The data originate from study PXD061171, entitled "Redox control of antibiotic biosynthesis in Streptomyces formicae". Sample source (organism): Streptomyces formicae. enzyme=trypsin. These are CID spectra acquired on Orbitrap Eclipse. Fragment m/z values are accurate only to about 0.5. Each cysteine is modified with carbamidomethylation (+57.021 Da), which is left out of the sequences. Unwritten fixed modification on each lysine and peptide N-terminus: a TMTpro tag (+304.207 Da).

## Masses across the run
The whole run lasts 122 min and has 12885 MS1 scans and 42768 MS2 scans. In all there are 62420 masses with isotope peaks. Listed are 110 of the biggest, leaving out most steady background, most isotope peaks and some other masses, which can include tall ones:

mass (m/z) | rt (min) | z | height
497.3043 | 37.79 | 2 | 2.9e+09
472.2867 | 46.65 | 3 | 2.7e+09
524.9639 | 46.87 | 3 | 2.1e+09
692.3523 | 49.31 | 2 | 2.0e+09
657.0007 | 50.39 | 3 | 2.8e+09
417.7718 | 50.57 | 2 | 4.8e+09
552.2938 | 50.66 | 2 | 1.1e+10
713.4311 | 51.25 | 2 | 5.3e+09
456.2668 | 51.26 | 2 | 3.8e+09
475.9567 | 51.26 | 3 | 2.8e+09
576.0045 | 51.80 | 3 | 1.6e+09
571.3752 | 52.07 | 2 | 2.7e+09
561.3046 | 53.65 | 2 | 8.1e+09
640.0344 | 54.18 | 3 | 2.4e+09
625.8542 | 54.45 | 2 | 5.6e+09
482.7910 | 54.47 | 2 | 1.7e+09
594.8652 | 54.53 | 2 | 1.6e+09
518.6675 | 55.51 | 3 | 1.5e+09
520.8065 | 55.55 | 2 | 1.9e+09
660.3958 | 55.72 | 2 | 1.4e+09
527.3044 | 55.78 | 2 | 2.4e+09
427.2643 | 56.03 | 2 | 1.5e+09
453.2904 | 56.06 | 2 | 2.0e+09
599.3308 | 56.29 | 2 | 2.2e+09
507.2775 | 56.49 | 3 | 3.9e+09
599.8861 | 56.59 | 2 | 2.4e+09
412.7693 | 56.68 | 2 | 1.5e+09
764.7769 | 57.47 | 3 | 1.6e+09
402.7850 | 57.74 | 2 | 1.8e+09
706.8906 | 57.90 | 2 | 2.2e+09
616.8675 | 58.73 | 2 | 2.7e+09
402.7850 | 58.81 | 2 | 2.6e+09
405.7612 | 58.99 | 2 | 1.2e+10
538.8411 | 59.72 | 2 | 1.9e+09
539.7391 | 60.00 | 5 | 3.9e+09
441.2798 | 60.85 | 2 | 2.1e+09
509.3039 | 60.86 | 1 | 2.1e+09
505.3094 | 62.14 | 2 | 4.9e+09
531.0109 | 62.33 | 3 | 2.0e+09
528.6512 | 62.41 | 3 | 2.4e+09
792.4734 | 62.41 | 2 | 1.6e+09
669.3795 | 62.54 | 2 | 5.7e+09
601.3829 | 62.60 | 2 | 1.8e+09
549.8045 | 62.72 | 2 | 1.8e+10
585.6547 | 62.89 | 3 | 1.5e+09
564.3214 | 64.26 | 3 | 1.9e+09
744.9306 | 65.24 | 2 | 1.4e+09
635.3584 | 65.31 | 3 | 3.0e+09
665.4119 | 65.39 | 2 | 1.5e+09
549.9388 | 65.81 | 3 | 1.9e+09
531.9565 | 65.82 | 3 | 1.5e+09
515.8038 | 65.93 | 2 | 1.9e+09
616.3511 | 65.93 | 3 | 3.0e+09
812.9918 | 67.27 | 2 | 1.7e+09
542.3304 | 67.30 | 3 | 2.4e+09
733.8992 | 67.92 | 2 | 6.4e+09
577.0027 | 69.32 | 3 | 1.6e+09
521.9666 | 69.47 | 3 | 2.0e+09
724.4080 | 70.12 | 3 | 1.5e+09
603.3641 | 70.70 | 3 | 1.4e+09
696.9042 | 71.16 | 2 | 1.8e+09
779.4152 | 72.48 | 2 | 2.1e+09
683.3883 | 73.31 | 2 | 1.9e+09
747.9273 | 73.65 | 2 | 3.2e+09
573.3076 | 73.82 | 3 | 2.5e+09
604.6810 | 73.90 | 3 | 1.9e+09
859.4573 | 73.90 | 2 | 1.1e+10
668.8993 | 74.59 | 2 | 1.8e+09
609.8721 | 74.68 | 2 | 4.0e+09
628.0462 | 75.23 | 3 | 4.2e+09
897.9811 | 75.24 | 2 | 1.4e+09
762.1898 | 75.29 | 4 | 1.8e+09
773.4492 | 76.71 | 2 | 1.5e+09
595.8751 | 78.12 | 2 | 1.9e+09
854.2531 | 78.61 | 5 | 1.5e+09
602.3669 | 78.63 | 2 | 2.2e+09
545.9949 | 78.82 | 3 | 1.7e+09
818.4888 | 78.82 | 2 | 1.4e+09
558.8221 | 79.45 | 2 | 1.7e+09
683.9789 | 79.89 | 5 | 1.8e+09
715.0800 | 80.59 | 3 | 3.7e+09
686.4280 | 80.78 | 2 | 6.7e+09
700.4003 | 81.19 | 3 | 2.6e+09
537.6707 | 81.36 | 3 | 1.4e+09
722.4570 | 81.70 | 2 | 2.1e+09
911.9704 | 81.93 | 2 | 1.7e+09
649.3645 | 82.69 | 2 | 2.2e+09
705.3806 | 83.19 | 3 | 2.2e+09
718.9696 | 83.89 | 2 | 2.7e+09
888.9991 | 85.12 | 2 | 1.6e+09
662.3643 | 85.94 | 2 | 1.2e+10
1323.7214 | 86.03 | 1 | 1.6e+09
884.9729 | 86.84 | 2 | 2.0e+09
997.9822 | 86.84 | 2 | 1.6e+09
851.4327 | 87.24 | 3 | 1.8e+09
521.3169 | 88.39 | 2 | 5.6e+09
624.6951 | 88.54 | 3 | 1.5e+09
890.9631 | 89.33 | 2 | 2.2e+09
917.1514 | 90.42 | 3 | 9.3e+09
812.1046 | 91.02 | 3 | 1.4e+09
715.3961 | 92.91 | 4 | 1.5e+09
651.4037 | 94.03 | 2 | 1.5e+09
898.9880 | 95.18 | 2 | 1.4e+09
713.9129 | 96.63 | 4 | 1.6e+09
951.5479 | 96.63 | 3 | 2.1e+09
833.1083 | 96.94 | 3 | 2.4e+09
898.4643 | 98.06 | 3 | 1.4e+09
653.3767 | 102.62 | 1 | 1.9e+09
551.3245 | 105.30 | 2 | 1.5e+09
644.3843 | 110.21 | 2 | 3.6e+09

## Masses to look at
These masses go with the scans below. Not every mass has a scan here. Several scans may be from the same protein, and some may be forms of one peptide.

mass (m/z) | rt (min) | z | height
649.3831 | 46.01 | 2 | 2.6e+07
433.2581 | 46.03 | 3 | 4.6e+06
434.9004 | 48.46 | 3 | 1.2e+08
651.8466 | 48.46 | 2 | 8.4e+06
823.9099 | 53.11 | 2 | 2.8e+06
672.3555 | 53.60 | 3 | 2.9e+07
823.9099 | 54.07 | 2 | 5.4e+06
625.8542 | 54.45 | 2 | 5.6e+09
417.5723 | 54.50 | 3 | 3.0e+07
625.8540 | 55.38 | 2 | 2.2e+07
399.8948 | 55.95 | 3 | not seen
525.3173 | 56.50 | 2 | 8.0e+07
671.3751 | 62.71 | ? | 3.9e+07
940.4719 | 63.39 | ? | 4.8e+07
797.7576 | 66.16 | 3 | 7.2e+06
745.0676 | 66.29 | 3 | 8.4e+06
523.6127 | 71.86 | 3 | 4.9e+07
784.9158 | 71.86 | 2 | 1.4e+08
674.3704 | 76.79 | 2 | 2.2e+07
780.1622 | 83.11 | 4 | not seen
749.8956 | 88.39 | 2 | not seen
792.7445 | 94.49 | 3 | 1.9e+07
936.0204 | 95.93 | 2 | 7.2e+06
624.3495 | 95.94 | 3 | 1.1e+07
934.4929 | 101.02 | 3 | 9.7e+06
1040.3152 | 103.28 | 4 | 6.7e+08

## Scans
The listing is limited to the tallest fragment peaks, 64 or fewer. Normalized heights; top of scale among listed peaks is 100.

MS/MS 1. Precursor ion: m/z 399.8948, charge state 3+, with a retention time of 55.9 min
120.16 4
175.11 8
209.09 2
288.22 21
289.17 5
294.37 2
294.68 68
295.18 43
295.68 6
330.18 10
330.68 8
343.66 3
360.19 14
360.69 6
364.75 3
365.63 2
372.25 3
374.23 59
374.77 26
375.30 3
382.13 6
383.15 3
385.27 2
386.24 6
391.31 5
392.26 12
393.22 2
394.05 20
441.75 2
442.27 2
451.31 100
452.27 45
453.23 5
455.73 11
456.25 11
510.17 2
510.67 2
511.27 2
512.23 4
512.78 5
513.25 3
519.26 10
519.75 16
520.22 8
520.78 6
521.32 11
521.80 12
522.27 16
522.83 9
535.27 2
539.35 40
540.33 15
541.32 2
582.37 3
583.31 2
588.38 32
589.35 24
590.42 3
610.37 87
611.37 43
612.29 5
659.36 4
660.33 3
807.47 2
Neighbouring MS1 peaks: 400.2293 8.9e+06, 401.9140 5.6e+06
Identified fragments:
- y1, 175.11
- y2, 288.22
- y3, 451.31
- y4, 588.38
- y4^2, 294.68
- y5, 659.36
- y5^2, 330.18
- b1, 392.26
- b2, 539.35
- b3, 610.37
- b4^2, 374.23
- b5^2, 455.73
- b6^2, 512.23
- b2-H2O, 521.32
- b2-NH3, 522.27
- a2, 511.27
- a3, 582.37
- precursor-H2O^3, 394.05
- imm F, 120.16
- b1 M+1, 393.22
- b2 M+1, 540.33
- b3 M+1, 611.37
What it could be: {"SFAHYIR": 0.99}
Source protein: DUF676 domain-containing protein (KY5_3666, A0A291QB45)

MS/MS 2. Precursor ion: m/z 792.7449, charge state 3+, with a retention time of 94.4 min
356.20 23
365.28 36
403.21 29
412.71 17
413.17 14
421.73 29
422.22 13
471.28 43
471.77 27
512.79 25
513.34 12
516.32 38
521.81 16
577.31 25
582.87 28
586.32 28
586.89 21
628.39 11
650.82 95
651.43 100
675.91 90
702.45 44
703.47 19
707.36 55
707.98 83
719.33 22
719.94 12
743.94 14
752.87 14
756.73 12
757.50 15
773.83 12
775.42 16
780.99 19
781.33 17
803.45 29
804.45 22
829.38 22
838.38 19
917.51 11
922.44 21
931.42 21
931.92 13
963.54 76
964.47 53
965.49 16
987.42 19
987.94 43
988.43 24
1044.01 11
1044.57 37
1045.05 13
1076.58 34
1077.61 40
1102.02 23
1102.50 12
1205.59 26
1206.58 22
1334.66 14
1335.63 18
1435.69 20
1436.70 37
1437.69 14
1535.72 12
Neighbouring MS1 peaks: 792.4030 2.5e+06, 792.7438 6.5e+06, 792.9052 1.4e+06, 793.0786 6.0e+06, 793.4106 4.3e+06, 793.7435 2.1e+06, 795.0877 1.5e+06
Identified fragments:
- y3, 403.21
- y4, 516.32
- y5, 702.45
- y6, 803.45
- y7, 963.54
- y8, 1076.58
- y9, 1205.59
- y10, 1334.66
- y11, 1435.69
- b3, 628.39
- b4^2, 365.28
- b5^2, 421.73
- b6^2, 471.28
- b7^2, 521.81
- b8^2, 586.32
- b9^2, 650.82
- b10^2, 707.36
- b12^2, 838.38
- b13^2, 931.42
- b14^2, 987.94
- b15^2, 1044.01
- b16^2, 1102.02
- b8-H2O^2, 577.31
- y5 M+1, 703.47
- y7 M+1, 964.47
- y9 M+1, 1206.58
What it could be: {"EGHTLVTEELCTWILDR": 0.99}
Source protein: DUF676 domain-containing protein (KY5_3666, A0A291QB45)

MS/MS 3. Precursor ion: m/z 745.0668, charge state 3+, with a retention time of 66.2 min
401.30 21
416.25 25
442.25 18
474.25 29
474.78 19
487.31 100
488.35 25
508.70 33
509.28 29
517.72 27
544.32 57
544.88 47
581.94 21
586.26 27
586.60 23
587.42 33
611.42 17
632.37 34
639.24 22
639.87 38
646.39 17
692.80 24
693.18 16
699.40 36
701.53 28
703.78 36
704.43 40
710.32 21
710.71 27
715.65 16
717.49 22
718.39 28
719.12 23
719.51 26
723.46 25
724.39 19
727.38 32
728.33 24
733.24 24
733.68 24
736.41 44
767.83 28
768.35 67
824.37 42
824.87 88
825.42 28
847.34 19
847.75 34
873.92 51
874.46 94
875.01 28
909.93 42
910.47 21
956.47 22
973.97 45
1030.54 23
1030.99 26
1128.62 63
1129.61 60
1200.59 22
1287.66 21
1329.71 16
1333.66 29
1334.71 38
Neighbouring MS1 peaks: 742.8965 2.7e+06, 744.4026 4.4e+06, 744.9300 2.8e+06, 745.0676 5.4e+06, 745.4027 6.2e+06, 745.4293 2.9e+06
Identified fragments:
- y3, 416.25
- y4, 487.31
- y5, 586.26
- y6, 699.40
- y8, 956.47
- y10, 1128.62
- b1, 442.25
- b3, 718.39
- b5^2, 474.25
- b6^2, 517.72
- b8^2, 581.94
- b9^2, 639.24
- b10^2, 703.78
- b11^2, 768.35
- b12^2, 824.87
- b13^2, 873.92
- b14^2, 909.93
- b15^2, 973.97
- y4 M+1, 488.35
What it could be: {"HLYTQSAGDEQLVAQLR": 0.99}
Source protein: DUF676 domain-containing protein (KY5_3666, A0A291QB45)

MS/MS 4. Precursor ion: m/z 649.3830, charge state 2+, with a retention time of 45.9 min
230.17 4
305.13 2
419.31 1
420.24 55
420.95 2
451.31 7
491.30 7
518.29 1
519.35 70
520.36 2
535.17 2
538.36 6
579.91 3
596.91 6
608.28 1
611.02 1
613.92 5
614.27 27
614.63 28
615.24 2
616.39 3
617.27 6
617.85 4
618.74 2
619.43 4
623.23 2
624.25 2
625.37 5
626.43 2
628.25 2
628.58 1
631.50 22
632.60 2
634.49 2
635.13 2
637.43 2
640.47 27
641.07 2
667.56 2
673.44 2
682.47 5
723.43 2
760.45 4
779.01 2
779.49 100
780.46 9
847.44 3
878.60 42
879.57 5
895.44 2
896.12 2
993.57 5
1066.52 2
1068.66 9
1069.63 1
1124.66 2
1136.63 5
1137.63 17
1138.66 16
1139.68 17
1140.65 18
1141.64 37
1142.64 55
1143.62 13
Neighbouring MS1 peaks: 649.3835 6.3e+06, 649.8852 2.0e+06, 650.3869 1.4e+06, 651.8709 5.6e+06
Identified fragments:
- y1, 451.31
- y2, 538.36
- y3, 625.37
- y4, 682.47
- y5, 779.49
- y6, 878.60
- b1, 420.24
- b2, 519.35
- b3, 616.39
- b4, 673.44
- b5, 760.45
- b6, 847.44
- a2, 491.30
- precursor-H2O^2, 640.47
- y3 M+1, 626.43
- y5 M+1, 780.46
- y6 M+1, 879.57
What it could be: {"DVPGSSK": 0.99}
Source protein: Secreted protein (KY5_7565, A0A291QM91)

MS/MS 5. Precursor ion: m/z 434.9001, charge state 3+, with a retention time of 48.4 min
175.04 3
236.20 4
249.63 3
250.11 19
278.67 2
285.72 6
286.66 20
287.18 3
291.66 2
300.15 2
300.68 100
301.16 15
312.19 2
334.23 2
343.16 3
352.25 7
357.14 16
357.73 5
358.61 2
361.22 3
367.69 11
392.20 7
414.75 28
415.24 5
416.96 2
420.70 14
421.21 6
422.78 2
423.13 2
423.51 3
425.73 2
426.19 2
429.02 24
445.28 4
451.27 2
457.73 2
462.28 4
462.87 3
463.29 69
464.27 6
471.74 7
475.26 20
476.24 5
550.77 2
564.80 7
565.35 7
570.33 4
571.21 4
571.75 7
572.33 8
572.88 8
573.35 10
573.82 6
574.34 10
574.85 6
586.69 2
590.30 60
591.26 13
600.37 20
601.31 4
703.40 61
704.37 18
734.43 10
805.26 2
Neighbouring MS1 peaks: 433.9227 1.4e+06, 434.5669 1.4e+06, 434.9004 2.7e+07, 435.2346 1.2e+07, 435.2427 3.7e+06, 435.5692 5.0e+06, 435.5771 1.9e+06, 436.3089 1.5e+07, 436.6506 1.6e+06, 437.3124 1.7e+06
Identified fragments:
- y1, 175.04
- y2, 361.22
- y3, 475.26
- y4, 590.30
- y5, 703.40
- y5^2, 352.25
- y6^2, 420.70
- b1, 392.20
- b2, 463.29
- b3, 600.37
- b3^2, 300.68
- b4^2, 357.14
- b5^2, 414.75
- b6^2, 471.74
- b7^2, 564.80
- y4-H2O^2, 286.66
- b2-H2O, 445.28
- a3, 572.33
- precursor-H2O^3, 429.02
- b2 M+1, 464.27
- y3 M+1, 476.24
- y4 M+1, 591.26
- b3 M+1, 601.31
- y5 M+1, 704.37
What it could be: {"SAHLDNWR": 0.99}
Source protein: Secreted protein (KY5_7565, A0A291QM91)

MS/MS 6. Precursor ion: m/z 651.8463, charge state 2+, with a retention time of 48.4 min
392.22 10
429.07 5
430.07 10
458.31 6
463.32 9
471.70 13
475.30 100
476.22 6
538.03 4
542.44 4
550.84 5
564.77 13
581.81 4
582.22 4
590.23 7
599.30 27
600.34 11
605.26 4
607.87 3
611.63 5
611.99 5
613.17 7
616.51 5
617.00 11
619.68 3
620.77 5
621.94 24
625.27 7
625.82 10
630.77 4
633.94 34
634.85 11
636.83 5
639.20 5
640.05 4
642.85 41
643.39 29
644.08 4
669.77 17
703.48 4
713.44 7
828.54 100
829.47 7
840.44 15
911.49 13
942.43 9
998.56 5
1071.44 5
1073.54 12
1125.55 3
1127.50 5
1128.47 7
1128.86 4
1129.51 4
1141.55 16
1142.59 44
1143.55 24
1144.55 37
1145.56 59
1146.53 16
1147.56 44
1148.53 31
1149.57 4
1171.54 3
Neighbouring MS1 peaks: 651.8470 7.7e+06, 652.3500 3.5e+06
The same neutral mass as scan 5, in a different charge state and at about the same time. Recurring here: that scan's b1, b2, b3, y3, y4 and y5.
Identified fragments:
- y3, 475.30
- y4, 590.23
- y5, 703.48
- y6, 840.44
- y7, 911.49
- b1, 392.22
- b2, 463.32
- b3, 600.34
- b4, 713.44
- b5, 828.54
- b6, 942.43
- b7, 1128.47
- y3-NH3, 458.31
- precursor-H2O^2, 642.85
- y3 M+1, 476.22
- b5 M+1, 829.47
What it could be: {"SAHLDNWR": 0.99}
Source protein: Secreted protein (KY5_7565, A0A291QM91)

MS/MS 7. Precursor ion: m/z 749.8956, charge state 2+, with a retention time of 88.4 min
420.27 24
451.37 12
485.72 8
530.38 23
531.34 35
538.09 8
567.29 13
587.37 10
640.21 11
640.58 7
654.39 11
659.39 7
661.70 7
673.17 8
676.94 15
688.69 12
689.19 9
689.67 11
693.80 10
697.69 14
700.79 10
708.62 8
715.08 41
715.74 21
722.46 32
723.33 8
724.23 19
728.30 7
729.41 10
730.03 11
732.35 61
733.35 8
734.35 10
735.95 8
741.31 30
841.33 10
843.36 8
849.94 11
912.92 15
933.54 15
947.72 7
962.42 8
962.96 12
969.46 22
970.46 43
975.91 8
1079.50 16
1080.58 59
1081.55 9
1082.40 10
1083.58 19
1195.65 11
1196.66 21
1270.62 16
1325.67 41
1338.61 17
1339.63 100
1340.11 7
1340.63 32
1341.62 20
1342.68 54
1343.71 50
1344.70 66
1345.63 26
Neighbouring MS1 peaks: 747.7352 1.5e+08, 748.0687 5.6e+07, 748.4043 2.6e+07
Identified fragments:
- y4, 530.38
- y5, 659.39
- y8, 1079.50
- b1, 420.27
- b2, 567.29
- b3, 654.39
- b5, 969.46
- b6, 1082.40
- b7, 1195.65
What it could be: {"DFSWEILER": 0.85}
Source protein: DUF676 domain-containing protein (KY5_3666, A0A291QB45)

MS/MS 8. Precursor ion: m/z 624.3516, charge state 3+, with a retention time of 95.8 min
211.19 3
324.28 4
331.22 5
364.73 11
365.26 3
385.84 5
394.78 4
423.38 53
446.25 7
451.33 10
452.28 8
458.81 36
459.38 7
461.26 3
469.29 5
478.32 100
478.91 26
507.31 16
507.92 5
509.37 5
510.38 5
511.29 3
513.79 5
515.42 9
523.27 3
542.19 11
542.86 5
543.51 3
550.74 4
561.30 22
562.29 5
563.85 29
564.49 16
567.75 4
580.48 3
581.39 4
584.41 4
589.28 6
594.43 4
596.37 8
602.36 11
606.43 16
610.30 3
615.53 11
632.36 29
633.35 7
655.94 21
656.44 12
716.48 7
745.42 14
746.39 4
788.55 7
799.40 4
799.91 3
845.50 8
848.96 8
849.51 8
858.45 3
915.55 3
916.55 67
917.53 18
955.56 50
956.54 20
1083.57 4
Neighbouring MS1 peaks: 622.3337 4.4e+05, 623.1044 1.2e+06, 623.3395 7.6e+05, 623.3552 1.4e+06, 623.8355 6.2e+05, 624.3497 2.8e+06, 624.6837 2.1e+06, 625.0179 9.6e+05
Identified fragments:
- y3, 331.22
- y4, 446.25
- y5, 561.30
- y6, 632.36
- y7, 745.42
- y8, 858.45
- y9, 955.56
- y9^2, 478.32
- y10^2, 513.79
- y11, 1083.57
- y11^2, 542.19
- b2, 515.42
- b3, 602.36
- b4, 788.55
- b5, 845.50
- b5^2, 423.38
- b6, 916.55
- b6^2, 458.81
- b7^2, 507.31
- b8^2, 563.85
- b10^2, 655.94
- b14^2, 848.96
- b3-H2O, 584.41
- y5 M+1, 562.29
- y6 M+1, 633.35
- y7 M+1, 746.39
- b6 M+1, 917.53
- y9 M+1, 956.54
What it could be: {"PLSWGAPLLADDGVR": 0.99}
Source protein: Secreted protein (KY5_7565, A0A291QM91)

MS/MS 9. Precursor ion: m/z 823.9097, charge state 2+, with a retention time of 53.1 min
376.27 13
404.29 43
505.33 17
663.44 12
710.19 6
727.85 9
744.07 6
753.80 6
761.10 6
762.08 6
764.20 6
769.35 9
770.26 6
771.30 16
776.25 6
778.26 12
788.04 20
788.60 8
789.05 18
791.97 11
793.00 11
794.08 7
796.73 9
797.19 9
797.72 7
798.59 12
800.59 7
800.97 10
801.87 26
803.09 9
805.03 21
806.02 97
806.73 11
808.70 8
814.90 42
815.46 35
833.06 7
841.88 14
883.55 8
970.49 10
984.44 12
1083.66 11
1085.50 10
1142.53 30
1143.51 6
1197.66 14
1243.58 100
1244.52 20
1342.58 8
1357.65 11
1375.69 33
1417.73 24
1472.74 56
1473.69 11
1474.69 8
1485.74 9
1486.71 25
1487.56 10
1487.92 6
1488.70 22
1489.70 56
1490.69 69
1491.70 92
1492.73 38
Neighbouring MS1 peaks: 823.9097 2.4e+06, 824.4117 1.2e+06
Identified fragments:
- y8, 984.44
- y9, 1085.50
- y10, 1142.53
- y11, 1243.58
- b1, 404.29
- b2, 505.33
- b4, 663.44
- b6, 883.55
- b7, 970.49
- b8, 1083.66
- b9, 1197.66
- b10, 1357.65
- b11, 1472.74
- a1, 376.27
- a5, 798.59
- precursor-H2O^2, 814.90
- y10 M+1, 1143.51
- y11 M+1, 1244.52
- b11 M+1, 1473.69
What it could be: {"VTGTYGSLNCN[Deamidated]R": 0.99}
Source protein: Secreted protein (KY5_7565, A0A291QM91)

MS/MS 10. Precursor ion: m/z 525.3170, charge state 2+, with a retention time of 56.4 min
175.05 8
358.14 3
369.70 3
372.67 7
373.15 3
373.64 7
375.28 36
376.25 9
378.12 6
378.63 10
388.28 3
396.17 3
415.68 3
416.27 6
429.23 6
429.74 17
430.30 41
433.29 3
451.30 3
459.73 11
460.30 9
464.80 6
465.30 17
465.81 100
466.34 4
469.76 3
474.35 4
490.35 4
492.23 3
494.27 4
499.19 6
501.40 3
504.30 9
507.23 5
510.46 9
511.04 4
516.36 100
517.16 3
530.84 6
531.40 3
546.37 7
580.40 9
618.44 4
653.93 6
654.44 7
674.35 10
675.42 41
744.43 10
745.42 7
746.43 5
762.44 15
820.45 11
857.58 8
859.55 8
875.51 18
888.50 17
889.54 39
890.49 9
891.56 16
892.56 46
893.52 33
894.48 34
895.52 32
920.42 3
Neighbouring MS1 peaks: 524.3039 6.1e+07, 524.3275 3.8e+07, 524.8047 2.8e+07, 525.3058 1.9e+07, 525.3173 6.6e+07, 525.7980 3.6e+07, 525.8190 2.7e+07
Identified fragments:
- y1, 175.05
- y3, 375.28
- y4, 504.30
- y6, 674.35
- b1, 376.25
- b2, 433.29
- b3, 546.37
- b4, 675.42
- b5, 762.44
- b6, 875.51
- y3-NH3, 358.14
- b5-H2O, 744.43
- b6-H2O, 857.58
- precursor-H2O^2, 516.36
What it could be: {"AGLESLR": 0.95}
Source protein: CTP:molybdopterin cytidylyltransferase (KY5_6604c, A0A291QJ78)

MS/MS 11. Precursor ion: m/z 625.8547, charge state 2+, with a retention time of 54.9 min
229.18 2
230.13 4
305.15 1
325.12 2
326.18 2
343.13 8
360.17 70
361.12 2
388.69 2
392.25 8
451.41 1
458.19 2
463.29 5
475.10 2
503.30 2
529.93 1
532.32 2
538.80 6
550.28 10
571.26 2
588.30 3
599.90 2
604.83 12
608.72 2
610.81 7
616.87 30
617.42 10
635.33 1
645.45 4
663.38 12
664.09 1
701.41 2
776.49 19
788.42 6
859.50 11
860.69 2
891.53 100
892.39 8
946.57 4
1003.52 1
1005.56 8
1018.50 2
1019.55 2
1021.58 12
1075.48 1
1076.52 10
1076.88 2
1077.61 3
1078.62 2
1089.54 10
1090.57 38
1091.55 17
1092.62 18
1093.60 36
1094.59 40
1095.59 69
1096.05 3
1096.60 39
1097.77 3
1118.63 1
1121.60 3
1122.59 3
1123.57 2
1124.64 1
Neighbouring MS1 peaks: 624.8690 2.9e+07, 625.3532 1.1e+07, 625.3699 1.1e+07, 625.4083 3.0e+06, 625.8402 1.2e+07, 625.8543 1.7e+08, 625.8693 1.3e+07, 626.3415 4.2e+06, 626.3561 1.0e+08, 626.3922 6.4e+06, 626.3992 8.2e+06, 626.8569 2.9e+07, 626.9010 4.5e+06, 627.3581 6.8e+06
Identified fragments:
- y3, 360.17
- y4, 475.10
- y5, 588.30
- y6, 701.41
- y7, 788.42
- y8, 859.50
- b1, 392.25
- b2, 463.29
- b3, 550.28
- b4, 663.38
- b5, 776.49
- b6, 891.53
- b7, 1005.56
- b8, 1076.52
- y3-NH3, 343.13
- b4-H2O, 645.45
- precursor-H2O^2, 616.87
- y3 M+1, 361.12
- y8 M+1, 860.69
- b6 M+1, 892.39
What it could be: {"SASILDNAR": 0.99}
Source protein: DUF676 domain-containing protein (KY5_3666, A0A291QB45)

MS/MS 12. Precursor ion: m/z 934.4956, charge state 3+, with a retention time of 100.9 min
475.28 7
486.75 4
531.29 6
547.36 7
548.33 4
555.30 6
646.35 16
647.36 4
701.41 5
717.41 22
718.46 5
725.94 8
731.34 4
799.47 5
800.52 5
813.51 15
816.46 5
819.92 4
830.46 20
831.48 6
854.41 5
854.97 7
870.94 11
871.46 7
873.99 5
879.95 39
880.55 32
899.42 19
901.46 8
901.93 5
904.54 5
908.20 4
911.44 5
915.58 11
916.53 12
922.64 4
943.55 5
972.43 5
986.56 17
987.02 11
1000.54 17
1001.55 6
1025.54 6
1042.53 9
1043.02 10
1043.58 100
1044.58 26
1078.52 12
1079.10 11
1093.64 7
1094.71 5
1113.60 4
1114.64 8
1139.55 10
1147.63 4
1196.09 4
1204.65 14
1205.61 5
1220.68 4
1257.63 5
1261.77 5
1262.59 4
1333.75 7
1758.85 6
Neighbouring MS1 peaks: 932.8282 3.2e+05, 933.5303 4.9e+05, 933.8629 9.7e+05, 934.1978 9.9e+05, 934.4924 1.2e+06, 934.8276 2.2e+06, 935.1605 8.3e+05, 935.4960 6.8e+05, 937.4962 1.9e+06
Identified fragments:
- y4, 531.29
- y5, 646.35
- y6, 717.41
- y7, 830.46
- y8, 943.55
- y9, 1000.54
- y10, 1147.63
- y11, 1204.65
- y12, 1333.75
- y17, 1758.85
- y17^2, 879.95
- y24^2, 1220.68
- b2, 475.28
- b4, 701.41
- b5, 800.52
- b6, 915.58
- b7, 972.43
- b8, 1043.58
- b14^2, 799.47
- b16^2, 901.46
- b18^2, 986.56
- b19^2, 1043.02
- b20^2, 1078.52
- y7-NH3, 813.51
- y17-H2O^2, 870.94
- b8-H2O, 1025.54
- b13-H2O^2, 725.94
- y5 M+1, 647.36
- y6 M+1, 718.46
- b8 M+1, 1044.58
- y11 M+1, 1205.61
What it could be: {"GLPEVDGAPGGTLEGFGILADELNR": 0.99}
Source protein: DUF676 domain-containing protein (KY5_3666, A0A291QB45)

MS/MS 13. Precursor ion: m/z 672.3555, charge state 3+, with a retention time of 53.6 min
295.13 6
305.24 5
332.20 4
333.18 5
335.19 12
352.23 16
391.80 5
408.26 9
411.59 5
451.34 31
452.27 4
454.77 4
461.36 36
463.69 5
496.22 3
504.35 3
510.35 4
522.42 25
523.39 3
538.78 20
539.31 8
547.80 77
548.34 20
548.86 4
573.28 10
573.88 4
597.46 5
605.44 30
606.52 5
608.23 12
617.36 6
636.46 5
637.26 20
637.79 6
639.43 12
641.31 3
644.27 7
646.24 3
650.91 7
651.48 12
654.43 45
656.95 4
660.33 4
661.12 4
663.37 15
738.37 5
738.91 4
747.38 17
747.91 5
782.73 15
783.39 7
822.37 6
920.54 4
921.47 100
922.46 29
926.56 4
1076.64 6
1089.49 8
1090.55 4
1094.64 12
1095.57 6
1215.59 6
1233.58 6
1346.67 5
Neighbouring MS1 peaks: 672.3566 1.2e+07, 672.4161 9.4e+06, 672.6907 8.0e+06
Identified fragments:
- y1, 451.34
- y2, 522.42
- y3^2, 335.19
- y4^2, 391.80
- y6, 926.56
- y6^2, 463.69
- y8, 1094.64
- y8^2, 547.80
- y9^2, 597.46
- y10^2, 654.43
- b4, 822.37
- b5, 921.47
- b5^2, 461.36
- b7, 1089.49
- b8^2, 573.88
- b9, 1233.58
- b9^2, 617.36
- b10, 1346.67
- b11^2, 747.38
- y2-H2O, 504.35
- y3-H2O, 651.48
- y8-H2O, 1076.64
- y8-H2O^2, 538.78
- b9-H2O, 1215.59
- b9-H2O^2, 608.23
- b11-H2O^2, 738.37
- b12^2 or y4, 782.73
- y1 M+1, 452.27
- y2 M+1, 523.39
- b5 M+1, 922.46
- b7 M+1, 1090.55
- y8 M+1, 1095.57
What it could be: {"CQDNVPAGSIM[Oxidation]AK": 0.99}
Source protein: Secreted protein (KY5_7565, A0A291QM91)

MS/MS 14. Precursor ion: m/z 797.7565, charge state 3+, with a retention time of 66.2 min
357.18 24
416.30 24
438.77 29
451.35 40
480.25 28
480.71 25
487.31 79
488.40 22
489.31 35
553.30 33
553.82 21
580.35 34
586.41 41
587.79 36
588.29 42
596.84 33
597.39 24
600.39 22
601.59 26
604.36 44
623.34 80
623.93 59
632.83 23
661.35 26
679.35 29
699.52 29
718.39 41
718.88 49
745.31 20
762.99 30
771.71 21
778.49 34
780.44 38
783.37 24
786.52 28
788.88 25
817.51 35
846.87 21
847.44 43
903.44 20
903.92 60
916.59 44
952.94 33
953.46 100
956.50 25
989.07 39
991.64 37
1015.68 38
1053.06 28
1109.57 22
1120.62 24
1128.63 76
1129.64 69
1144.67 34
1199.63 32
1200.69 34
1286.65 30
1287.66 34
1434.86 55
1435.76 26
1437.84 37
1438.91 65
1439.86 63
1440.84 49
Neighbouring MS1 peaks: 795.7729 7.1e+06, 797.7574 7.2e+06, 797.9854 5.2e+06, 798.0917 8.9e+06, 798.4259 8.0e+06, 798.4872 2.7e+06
Relative to scan 3, this peptide measures about 158.07 Da heavier. The peaks in common include that scan's y3, y4, y5, y6, y8 and y10. Moved by the same mass, divided by the ion's charge: that scan's b5^2 to 553.30 (b7^2 here), b6^2 to 596.84 (b8^2 here), b8^2 to 661.35 (b10^2 here), b9^2 to 718.39 (b11^2 here), b12^2 to 903.92 (b14^2 here).
Identified fragments:
- y3, 416.30
- y4, 487.31
- y5, 586.41
- y6, 699.52
- y8, 956.50
- y10, 1128.63
- y11, 1199.63
- y12, 1286.65
- y18^2, 1015.68
- b4^2, 357.18
- b5^2, 438.77
- b6^2, 489.31
- b7^2, 553.30
- b8^2, 596.84
- b9^2, 632.83
- b10^2, 661.35
- b11^2, 718.39
- b12^2, 783.37
- b13^2, 846.87
- b14^2, 903.92
- b15^2, 953.46
- b18^2, 1109.57
- b3 or y11^2, 600.39
- y4 M+1, 488.40
- y10 M+1, 1129.64
What it could be: {"GTHLYTQSAGDEQLVAQLR": 0.99}
Source protein: DUF676 domain-containing protein (KY5_3666, A0A291QB45)

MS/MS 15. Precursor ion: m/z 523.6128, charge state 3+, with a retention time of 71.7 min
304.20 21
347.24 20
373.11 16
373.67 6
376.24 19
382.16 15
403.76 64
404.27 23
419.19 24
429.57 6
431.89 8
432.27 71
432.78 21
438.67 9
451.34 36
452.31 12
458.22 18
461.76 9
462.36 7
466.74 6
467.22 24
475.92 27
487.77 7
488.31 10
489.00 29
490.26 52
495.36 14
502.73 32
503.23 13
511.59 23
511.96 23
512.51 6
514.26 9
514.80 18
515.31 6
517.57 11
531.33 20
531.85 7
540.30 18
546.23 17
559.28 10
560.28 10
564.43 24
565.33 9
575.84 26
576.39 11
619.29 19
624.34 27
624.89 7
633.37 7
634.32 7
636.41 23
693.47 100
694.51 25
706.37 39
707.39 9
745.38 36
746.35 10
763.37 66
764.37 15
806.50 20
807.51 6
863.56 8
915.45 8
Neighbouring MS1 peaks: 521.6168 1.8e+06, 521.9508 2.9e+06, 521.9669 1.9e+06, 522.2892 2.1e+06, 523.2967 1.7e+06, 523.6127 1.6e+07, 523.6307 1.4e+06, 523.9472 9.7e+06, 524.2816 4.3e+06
Identified fragments:
- y2, 304.20
- y3, 419.19
- y4, 490.26
- y5, 619.29
- y6, 706.37
- y7, 763.37
- y7^2, 382.16
- y8^2, 438.67
- y9^2, 467.22
- b1, 376.24
- b3, 636.41
- b4, 693.47
- b5, 806.50
- b5^2, 403.76
- b6, 863.56
- b6^2, 432.27
- b7^2, 475.92
- b8^2, 540.30
- b9^2, 575.84
- b10^2, 633.37
- a2, 495.36
- b4 M+1, 694.51
- y6 M+1, 707.39
- y7 M+1, 764.37
- b5 M+1, 807.51
What it could be: {"AFIGLGSEADER": 0.99}
Source protein: DUF676 domain-containing protein (KY5_3666, A0A291QB45)

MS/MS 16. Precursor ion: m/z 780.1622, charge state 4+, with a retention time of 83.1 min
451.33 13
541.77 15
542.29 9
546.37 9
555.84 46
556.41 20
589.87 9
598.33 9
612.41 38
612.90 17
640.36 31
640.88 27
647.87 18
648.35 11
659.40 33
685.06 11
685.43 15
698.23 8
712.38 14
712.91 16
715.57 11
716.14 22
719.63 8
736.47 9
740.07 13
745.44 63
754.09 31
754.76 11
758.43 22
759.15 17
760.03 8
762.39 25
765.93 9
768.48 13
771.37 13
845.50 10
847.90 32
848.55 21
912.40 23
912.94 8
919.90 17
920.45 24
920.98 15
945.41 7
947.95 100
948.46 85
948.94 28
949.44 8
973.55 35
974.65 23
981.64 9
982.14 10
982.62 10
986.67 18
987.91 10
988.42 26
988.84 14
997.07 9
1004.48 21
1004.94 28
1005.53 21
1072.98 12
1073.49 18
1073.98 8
Identified fragments:
- y3, 736.47
- y8^2, 640.36
- y11^2, 847.90
- y12^2, 912.40
- y13^2, 947.95
- y14^2, 1004.48
- y15^2, 1072.98
- b2, 546.37
- b3, 659.40
- b4, 845.50
- b5, 973.55
- b6^2, 555.84
- b7^2, 612.41
- b12^2, 919.90
- a5, 945.41
- b5 M+1, 974.65
What it could be: {"QLLWQHIAEWNDTPETDKER": 0.99}
Source protein: DUF676 domain-containing protein (KY5_3666, A0A291QB45)

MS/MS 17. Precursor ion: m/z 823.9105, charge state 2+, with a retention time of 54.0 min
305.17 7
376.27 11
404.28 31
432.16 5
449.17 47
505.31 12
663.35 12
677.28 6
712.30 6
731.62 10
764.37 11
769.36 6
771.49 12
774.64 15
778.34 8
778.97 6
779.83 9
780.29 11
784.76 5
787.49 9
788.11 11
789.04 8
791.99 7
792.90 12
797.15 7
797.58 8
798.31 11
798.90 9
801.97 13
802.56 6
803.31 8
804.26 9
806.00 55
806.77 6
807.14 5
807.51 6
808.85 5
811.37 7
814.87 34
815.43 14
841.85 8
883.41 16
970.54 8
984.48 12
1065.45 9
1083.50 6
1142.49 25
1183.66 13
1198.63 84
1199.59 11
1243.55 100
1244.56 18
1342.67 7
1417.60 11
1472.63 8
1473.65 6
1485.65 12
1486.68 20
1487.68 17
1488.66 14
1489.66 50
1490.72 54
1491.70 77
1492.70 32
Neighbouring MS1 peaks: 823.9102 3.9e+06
Same precursor as scan 9. A modification may sit on another residue here, which would move the fragments between the two sites. The peaks in common include scan 9's b4, b6, b7, b8, b11, y8, y10 and y11.
Identified fragments:
- y3, 449.17
- y5, 677.28
- y6, 764.37
- y8, 984.48
- y10, 1142.49
- y11, 1243.55
- b1, 404.28
- b2, 505.31
- b4, 663.35
- b6, 883.41
- b7, 970.54
- b8, 1083.50
- b9, 1198.63
- b11, 1472.63
- y3-NH3, 432.16
- y7-H2O, 803.31
- y7-NH3, 804.26
- a1, 376.27
- precursor-H2O^2, 814.87
- b9 M+1, 1199.59
- y11 M+1, 1244.56
- b11 M+1, 1473.65
What it could be: {"VTGTYGSLN[Deamidated]CNR": 0.99}
Source protein: Secreted protein (KY5_7565, A0A291QM91)

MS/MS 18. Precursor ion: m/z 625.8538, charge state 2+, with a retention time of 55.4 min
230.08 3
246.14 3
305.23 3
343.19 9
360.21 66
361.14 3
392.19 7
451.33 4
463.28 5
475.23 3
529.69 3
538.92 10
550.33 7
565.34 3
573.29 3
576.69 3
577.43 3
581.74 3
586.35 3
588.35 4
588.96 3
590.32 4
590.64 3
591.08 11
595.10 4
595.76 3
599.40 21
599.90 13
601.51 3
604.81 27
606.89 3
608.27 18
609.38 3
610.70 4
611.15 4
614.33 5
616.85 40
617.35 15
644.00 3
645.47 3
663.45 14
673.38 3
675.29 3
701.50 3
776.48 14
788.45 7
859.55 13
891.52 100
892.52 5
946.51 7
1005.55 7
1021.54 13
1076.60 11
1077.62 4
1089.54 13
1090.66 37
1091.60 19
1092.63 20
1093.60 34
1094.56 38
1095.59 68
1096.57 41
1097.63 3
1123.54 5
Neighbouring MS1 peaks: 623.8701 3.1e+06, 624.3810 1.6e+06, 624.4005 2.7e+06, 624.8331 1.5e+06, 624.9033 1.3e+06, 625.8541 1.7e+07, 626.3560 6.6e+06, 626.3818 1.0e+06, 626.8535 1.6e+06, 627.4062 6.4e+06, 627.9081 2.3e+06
Same precursor as scan 11. Shared peaks include that scan's b7, b8, y3, y4, y5, y6, y7 and y8.
Identified fragments:
- y2, 246.14
- y3, 360.21
- y4, 475.23
- y5, 588.35
- y6, 701.50
- y7, 788.45
- y8, 859.55
- b1, 392.19
- b2, 463.28
- b3, 550.33
- b4, 663.45
- b5, 776.48
- b6, 891.52
- b7, 1005.55
- b8, 1076.60
- y3-NH3, 343.19
- b4-H2O, 645.47
- precursor-H2O^2, 616.85
- y3 M+1, 361.14
- b6 M+1, 892.52
- b8 M+1, 1077.62
What it could be: {"SASILDNAR": 0.99}
Source protein: DUF676 domain-containing protein (KY5_3666, A0A291QB45)

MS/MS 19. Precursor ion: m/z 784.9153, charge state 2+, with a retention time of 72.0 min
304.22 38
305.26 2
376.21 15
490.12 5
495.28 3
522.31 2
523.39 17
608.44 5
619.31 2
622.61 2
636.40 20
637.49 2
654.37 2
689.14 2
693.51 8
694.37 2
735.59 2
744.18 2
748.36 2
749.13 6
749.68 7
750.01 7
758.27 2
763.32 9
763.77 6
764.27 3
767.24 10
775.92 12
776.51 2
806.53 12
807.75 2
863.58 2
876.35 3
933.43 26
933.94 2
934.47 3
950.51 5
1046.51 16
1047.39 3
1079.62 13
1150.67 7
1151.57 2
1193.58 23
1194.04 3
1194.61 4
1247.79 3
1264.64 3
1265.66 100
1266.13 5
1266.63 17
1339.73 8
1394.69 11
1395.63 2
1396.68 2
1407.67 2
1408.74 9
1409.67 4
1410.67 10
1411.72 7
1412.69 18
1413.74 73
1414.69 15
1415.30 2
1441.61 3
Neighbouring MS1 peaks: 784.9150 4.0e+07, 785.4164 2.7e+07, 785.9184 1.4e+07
Same neutral mass as scan 15, at another charge and at about the same time. Shared peaks include that scan's b3, b4, b5, b6, y2, y4, y5 and y7.
Identified fragments:
- y2, 304.22
- y4, 490.12
- y5, 619.31
- y7, 763.32
- y8, 876.35
- y9, 933.43
- y10, 1046.51
- y11, 1193.58
- b1, 376.21
- b2, 523.39
- b3, 636.40
- b4, 693.51
- b5, 806.53
- b6, 863.58
- b7, 950.51
- b8, 1079.62
- b9, 1150.67
- b10, 1265.66
- b11, 1394.69
- b10-H2O, 1247.79
- a2, 495.28
- a3, 608.44
- precursor-H2O^2, 775.92
- b3 M+1, 637.49
- b4 M+1, 694.37
- y10 M+1, 1047.39
- b9 M+1, 1151.57
- b11 M+1, 1395.63
What it could be: {"AFIGLGSEADER": 0.99}
Source protein: DUF676 domain-containing protein (KY5_3666, A0A291QB45)

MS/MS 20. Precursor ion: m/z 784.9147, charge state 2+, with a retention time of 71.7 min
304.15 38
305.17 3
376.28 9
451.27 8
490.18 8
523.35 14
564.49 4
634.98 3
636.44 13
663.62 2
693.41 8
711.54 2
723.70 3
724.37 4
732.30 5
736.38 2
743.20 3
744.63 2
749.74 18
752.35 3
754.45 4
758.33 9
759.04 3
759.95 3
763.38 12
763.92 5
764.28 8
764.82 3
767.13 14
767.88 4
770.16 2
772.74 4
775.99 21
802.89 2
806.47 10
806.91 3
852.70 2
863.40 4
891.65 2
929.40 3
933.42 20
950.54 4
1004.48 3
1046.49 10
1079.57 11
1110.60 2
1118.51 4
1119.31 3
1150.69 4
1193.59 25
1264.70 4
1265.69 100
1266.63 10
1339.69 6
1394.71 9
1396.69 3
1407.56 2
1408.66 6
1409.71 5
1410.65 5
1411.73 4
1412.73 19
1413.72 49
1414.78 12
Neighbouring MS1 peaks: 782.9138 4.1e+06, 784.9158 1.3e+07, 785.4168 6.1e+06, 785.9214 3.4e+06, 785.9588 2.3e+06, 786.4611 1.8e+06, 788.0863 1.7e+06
The same precursor as scan 19 and at about the same time. Recurring here: scan 19's b10, b11, y2, y4, y7, y9, y10 and y11.
Identified fragments:
- y2, 304.15
- y4, 490.18
- y7, 763.38
- y9, 933.42
- y10, 1046.49
- y11, 1193.59
- b1, 376.28
- b2, 523.35
- b3, 636.44
- b4, 693.41
- b5, 806.47
- b6, 863.40
- b7, 950.54
- b8, 1079.57
- b9, 1150.69
- b10, 1265.69
- b11, 1394.71
- precursor-H2O^2, 775.99
- b10 M+1, 1266.63
What it could be: {"AFIGLGSEADER": 0.99}
Source protein: DUF676 domain-containing protein (KY5_3666, A0A291QB45)

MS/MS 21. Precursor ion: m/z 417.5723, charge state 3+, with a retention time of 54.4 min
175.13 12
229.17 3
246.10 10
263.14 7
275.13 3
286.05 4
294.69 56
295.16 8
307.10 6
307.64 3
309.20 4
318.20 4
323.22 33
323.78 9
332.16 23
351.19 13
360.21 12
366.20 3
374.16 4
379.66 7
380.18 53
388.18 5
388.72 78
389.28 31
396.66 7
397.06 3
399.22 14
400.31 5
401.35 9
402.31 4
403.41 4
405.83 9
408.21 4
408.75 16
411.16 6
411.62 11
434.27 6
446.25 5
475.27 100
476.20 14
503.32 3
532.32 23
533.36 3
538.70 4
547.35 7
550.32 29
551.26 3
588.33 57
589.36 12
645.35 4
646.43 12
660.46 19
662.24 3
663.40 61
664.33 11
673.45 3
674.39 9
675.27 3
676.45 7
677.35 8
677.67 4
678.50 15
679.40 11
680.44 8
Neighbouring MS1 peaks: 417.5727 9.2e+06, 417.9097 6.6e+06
Same neutral mass as scan 11, at another charge and at about the same time. Shared peaks include scan 11's b3, b4, y3, y4 and y5.
Identified fragments:
- y1, 175.13
- y2, 246.10
- y3, 360.21
- y4, 475.27
- y5, 588.33
- y5^2, 294.69
- y6^2, 351.19
- b3, 550.32
- b4, 663.40
- b4^2, 332.16
- b5^2, 388.72
- b7^2, 503.32
- b3-H2O, 532.32
- b4-H2O, 645.35
- b4-H2O^2, 323.22
- precursor-H2O^3, 411.62
- y4 M+1, 476.20
- b3-H2O M+1, 533.36
- b3 M+1, 551.26
- y5 M+1, 589.36
- b4 M+1, 664.33
What it could be: {"SASILDNAR": 0.99}
Source protein: DUF676 domain-containing protein (KY5_3666, A0A291QB45)

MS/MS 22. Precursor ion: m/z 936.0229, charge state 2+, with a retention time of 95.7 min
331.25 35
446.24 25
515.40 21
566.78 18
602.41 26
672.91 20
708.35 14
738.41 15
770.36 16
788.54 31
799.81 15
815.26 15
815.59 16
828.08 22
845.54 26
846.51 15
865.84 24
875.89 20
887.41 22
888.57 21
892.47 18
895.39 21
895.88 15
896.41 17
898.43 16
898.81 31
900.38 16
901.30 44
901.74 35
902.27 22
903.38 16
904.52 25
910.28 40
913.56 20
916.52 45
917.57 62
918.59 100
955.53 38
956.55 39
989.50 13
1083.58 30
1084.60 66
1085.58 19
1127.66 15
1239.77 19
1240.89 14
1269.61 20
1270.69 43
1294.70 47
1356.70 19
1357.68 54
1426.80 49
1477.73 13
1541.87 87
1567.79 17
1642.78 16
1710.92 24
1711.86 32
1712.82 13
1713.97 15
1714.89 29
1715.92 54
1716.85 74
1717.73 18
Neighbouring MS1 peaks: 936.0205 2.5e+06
Same neutral mass as scan 8, in a different charge state and at about the same time. The peaks in common include that scan's b3, b4, b5, b6, y3, y4, y9 and y11.
Identified fragments:
- y3, 331.25
- y4, 446.24
- y9, 955.53
- y11, 1083.58
- y12, 1269.61
- y13, 1356.70
- b2, 515.40
- b3, 602.41
- b4, 788.54
- b5, 845.54
- b6, 916.52
- b9, 1239.77
- b6-H2O, 898.43
- b5 M+1, 846.51
- b9 M+1, 1240.89
What it could be: {"PLSWGAPLLADDGVR": 0.99}
Source protein: Secreted protein (KY5_7565, A0A291QM91)

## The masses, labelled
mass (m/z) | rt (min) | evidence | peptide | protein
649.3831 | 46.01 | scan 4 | DVPGSSK | Secreted protein (A0A291QM91)
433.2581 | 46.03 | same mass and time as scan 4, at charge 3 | DVPGSSK | Secreted protein (A0A291QM91)
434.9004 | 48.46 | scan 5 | SAHLDNWR | Secreted protein (A0A291QM91)
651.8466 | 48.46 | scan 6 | SAHLDNWR | Secreted protein (A0A291QM91)
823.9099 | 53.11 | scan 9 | VTGTYGSLNCN[Deamidated]R | Secreted protein (A0A291QM91)
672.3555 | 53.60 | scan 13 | CQDNVPAGSIM[Oxidation]AK | Secreted protein (A0A291QM91)
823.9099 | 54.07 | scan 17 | VTGTYGSLN[Deamidated]CNR | Secreted protein (A0A291QM91)
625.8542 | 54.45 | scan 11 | SASILDNAR | DUF676 domain-containing protein (A0A291QB45)
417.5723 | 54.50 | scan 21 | SASILDNAR | DUF676 domain-containing protein (A0A291QB45)
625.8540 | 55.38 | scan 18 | SASILDNAR | DUF676 domain-containing protein (A0A291QB45)
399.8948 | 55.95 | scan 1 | SFAHYIR | DUF676 domain-containing protein (A0A291QB45)
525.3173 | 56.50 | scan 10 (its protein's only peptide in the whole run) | AGLESLR | CTP:molybdopterin cytidylyltransferase (A0A291QJ78) (rests on one peptide)
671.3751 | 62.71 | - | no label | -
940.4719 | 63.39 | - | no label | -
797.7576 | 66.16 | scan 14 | GTHLYTQSAGDEQLVAQLR | DUF676 domain-containing protein (A0A291QB45)
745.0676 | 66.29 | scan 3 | HLYTQSAGDEQLVAQLR | DUF676 domain-containing protein (A0A291QB45)
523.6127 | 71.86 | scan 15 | AFIGLGSEADER | DUF676 domain-containing protein (A0A291QB45)
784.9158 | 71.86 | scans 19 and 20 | AFIGLGSEADER | DUF676 domain-containing protein (A0A291QB45)
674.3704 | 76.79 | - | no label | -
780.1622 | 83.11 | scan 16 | QLLWQHIAEWNDTPETDKER | DUF676 domain-containing protein (A0A291QB45)
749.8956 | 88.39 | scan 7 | DFSWEILER | DUF676 domain-containing protein (A0A291QB45)
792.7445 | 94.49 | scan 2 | EGHTLVTEELCTWILDR | DUF676 domain-containing protein (A0A291QB45)
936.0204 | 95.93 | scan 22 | PLSWGAPLLADDGVR | Secreted protein (A0A291QM91)
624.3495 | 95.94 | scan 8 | PLSWGAPLLADDGVR | Secreted protein (A0A291QM91)
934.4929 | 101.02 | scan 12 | GLPEVDGAPGGTLEGFGILADELNR | DUF676 domain-containing protein (A0A291QB45)
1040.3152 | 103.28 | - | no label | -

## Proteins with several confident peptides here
- Scans 1, 2, 3, 7, 11, 12, 14, 15, 16, 18, 19, 20 and 21: 9 peptides of DUF676 domain-containing protein (KY5_3666, A0A291QB45). These scans cover residues 81-89, 114-122, 190-196, 213-232, 282-300, 313-337, 340-351 and 395-411 of its 413 residues.
- Scans 4, 5, 6, 8, 9, 13, 17 and 22: 5 peptides of Secreted protein (KY5_7565, A0A291QM91). These scans cover residues 162-173, 207-219, 292-306, 314-321 and 377-383 of its 425 residues.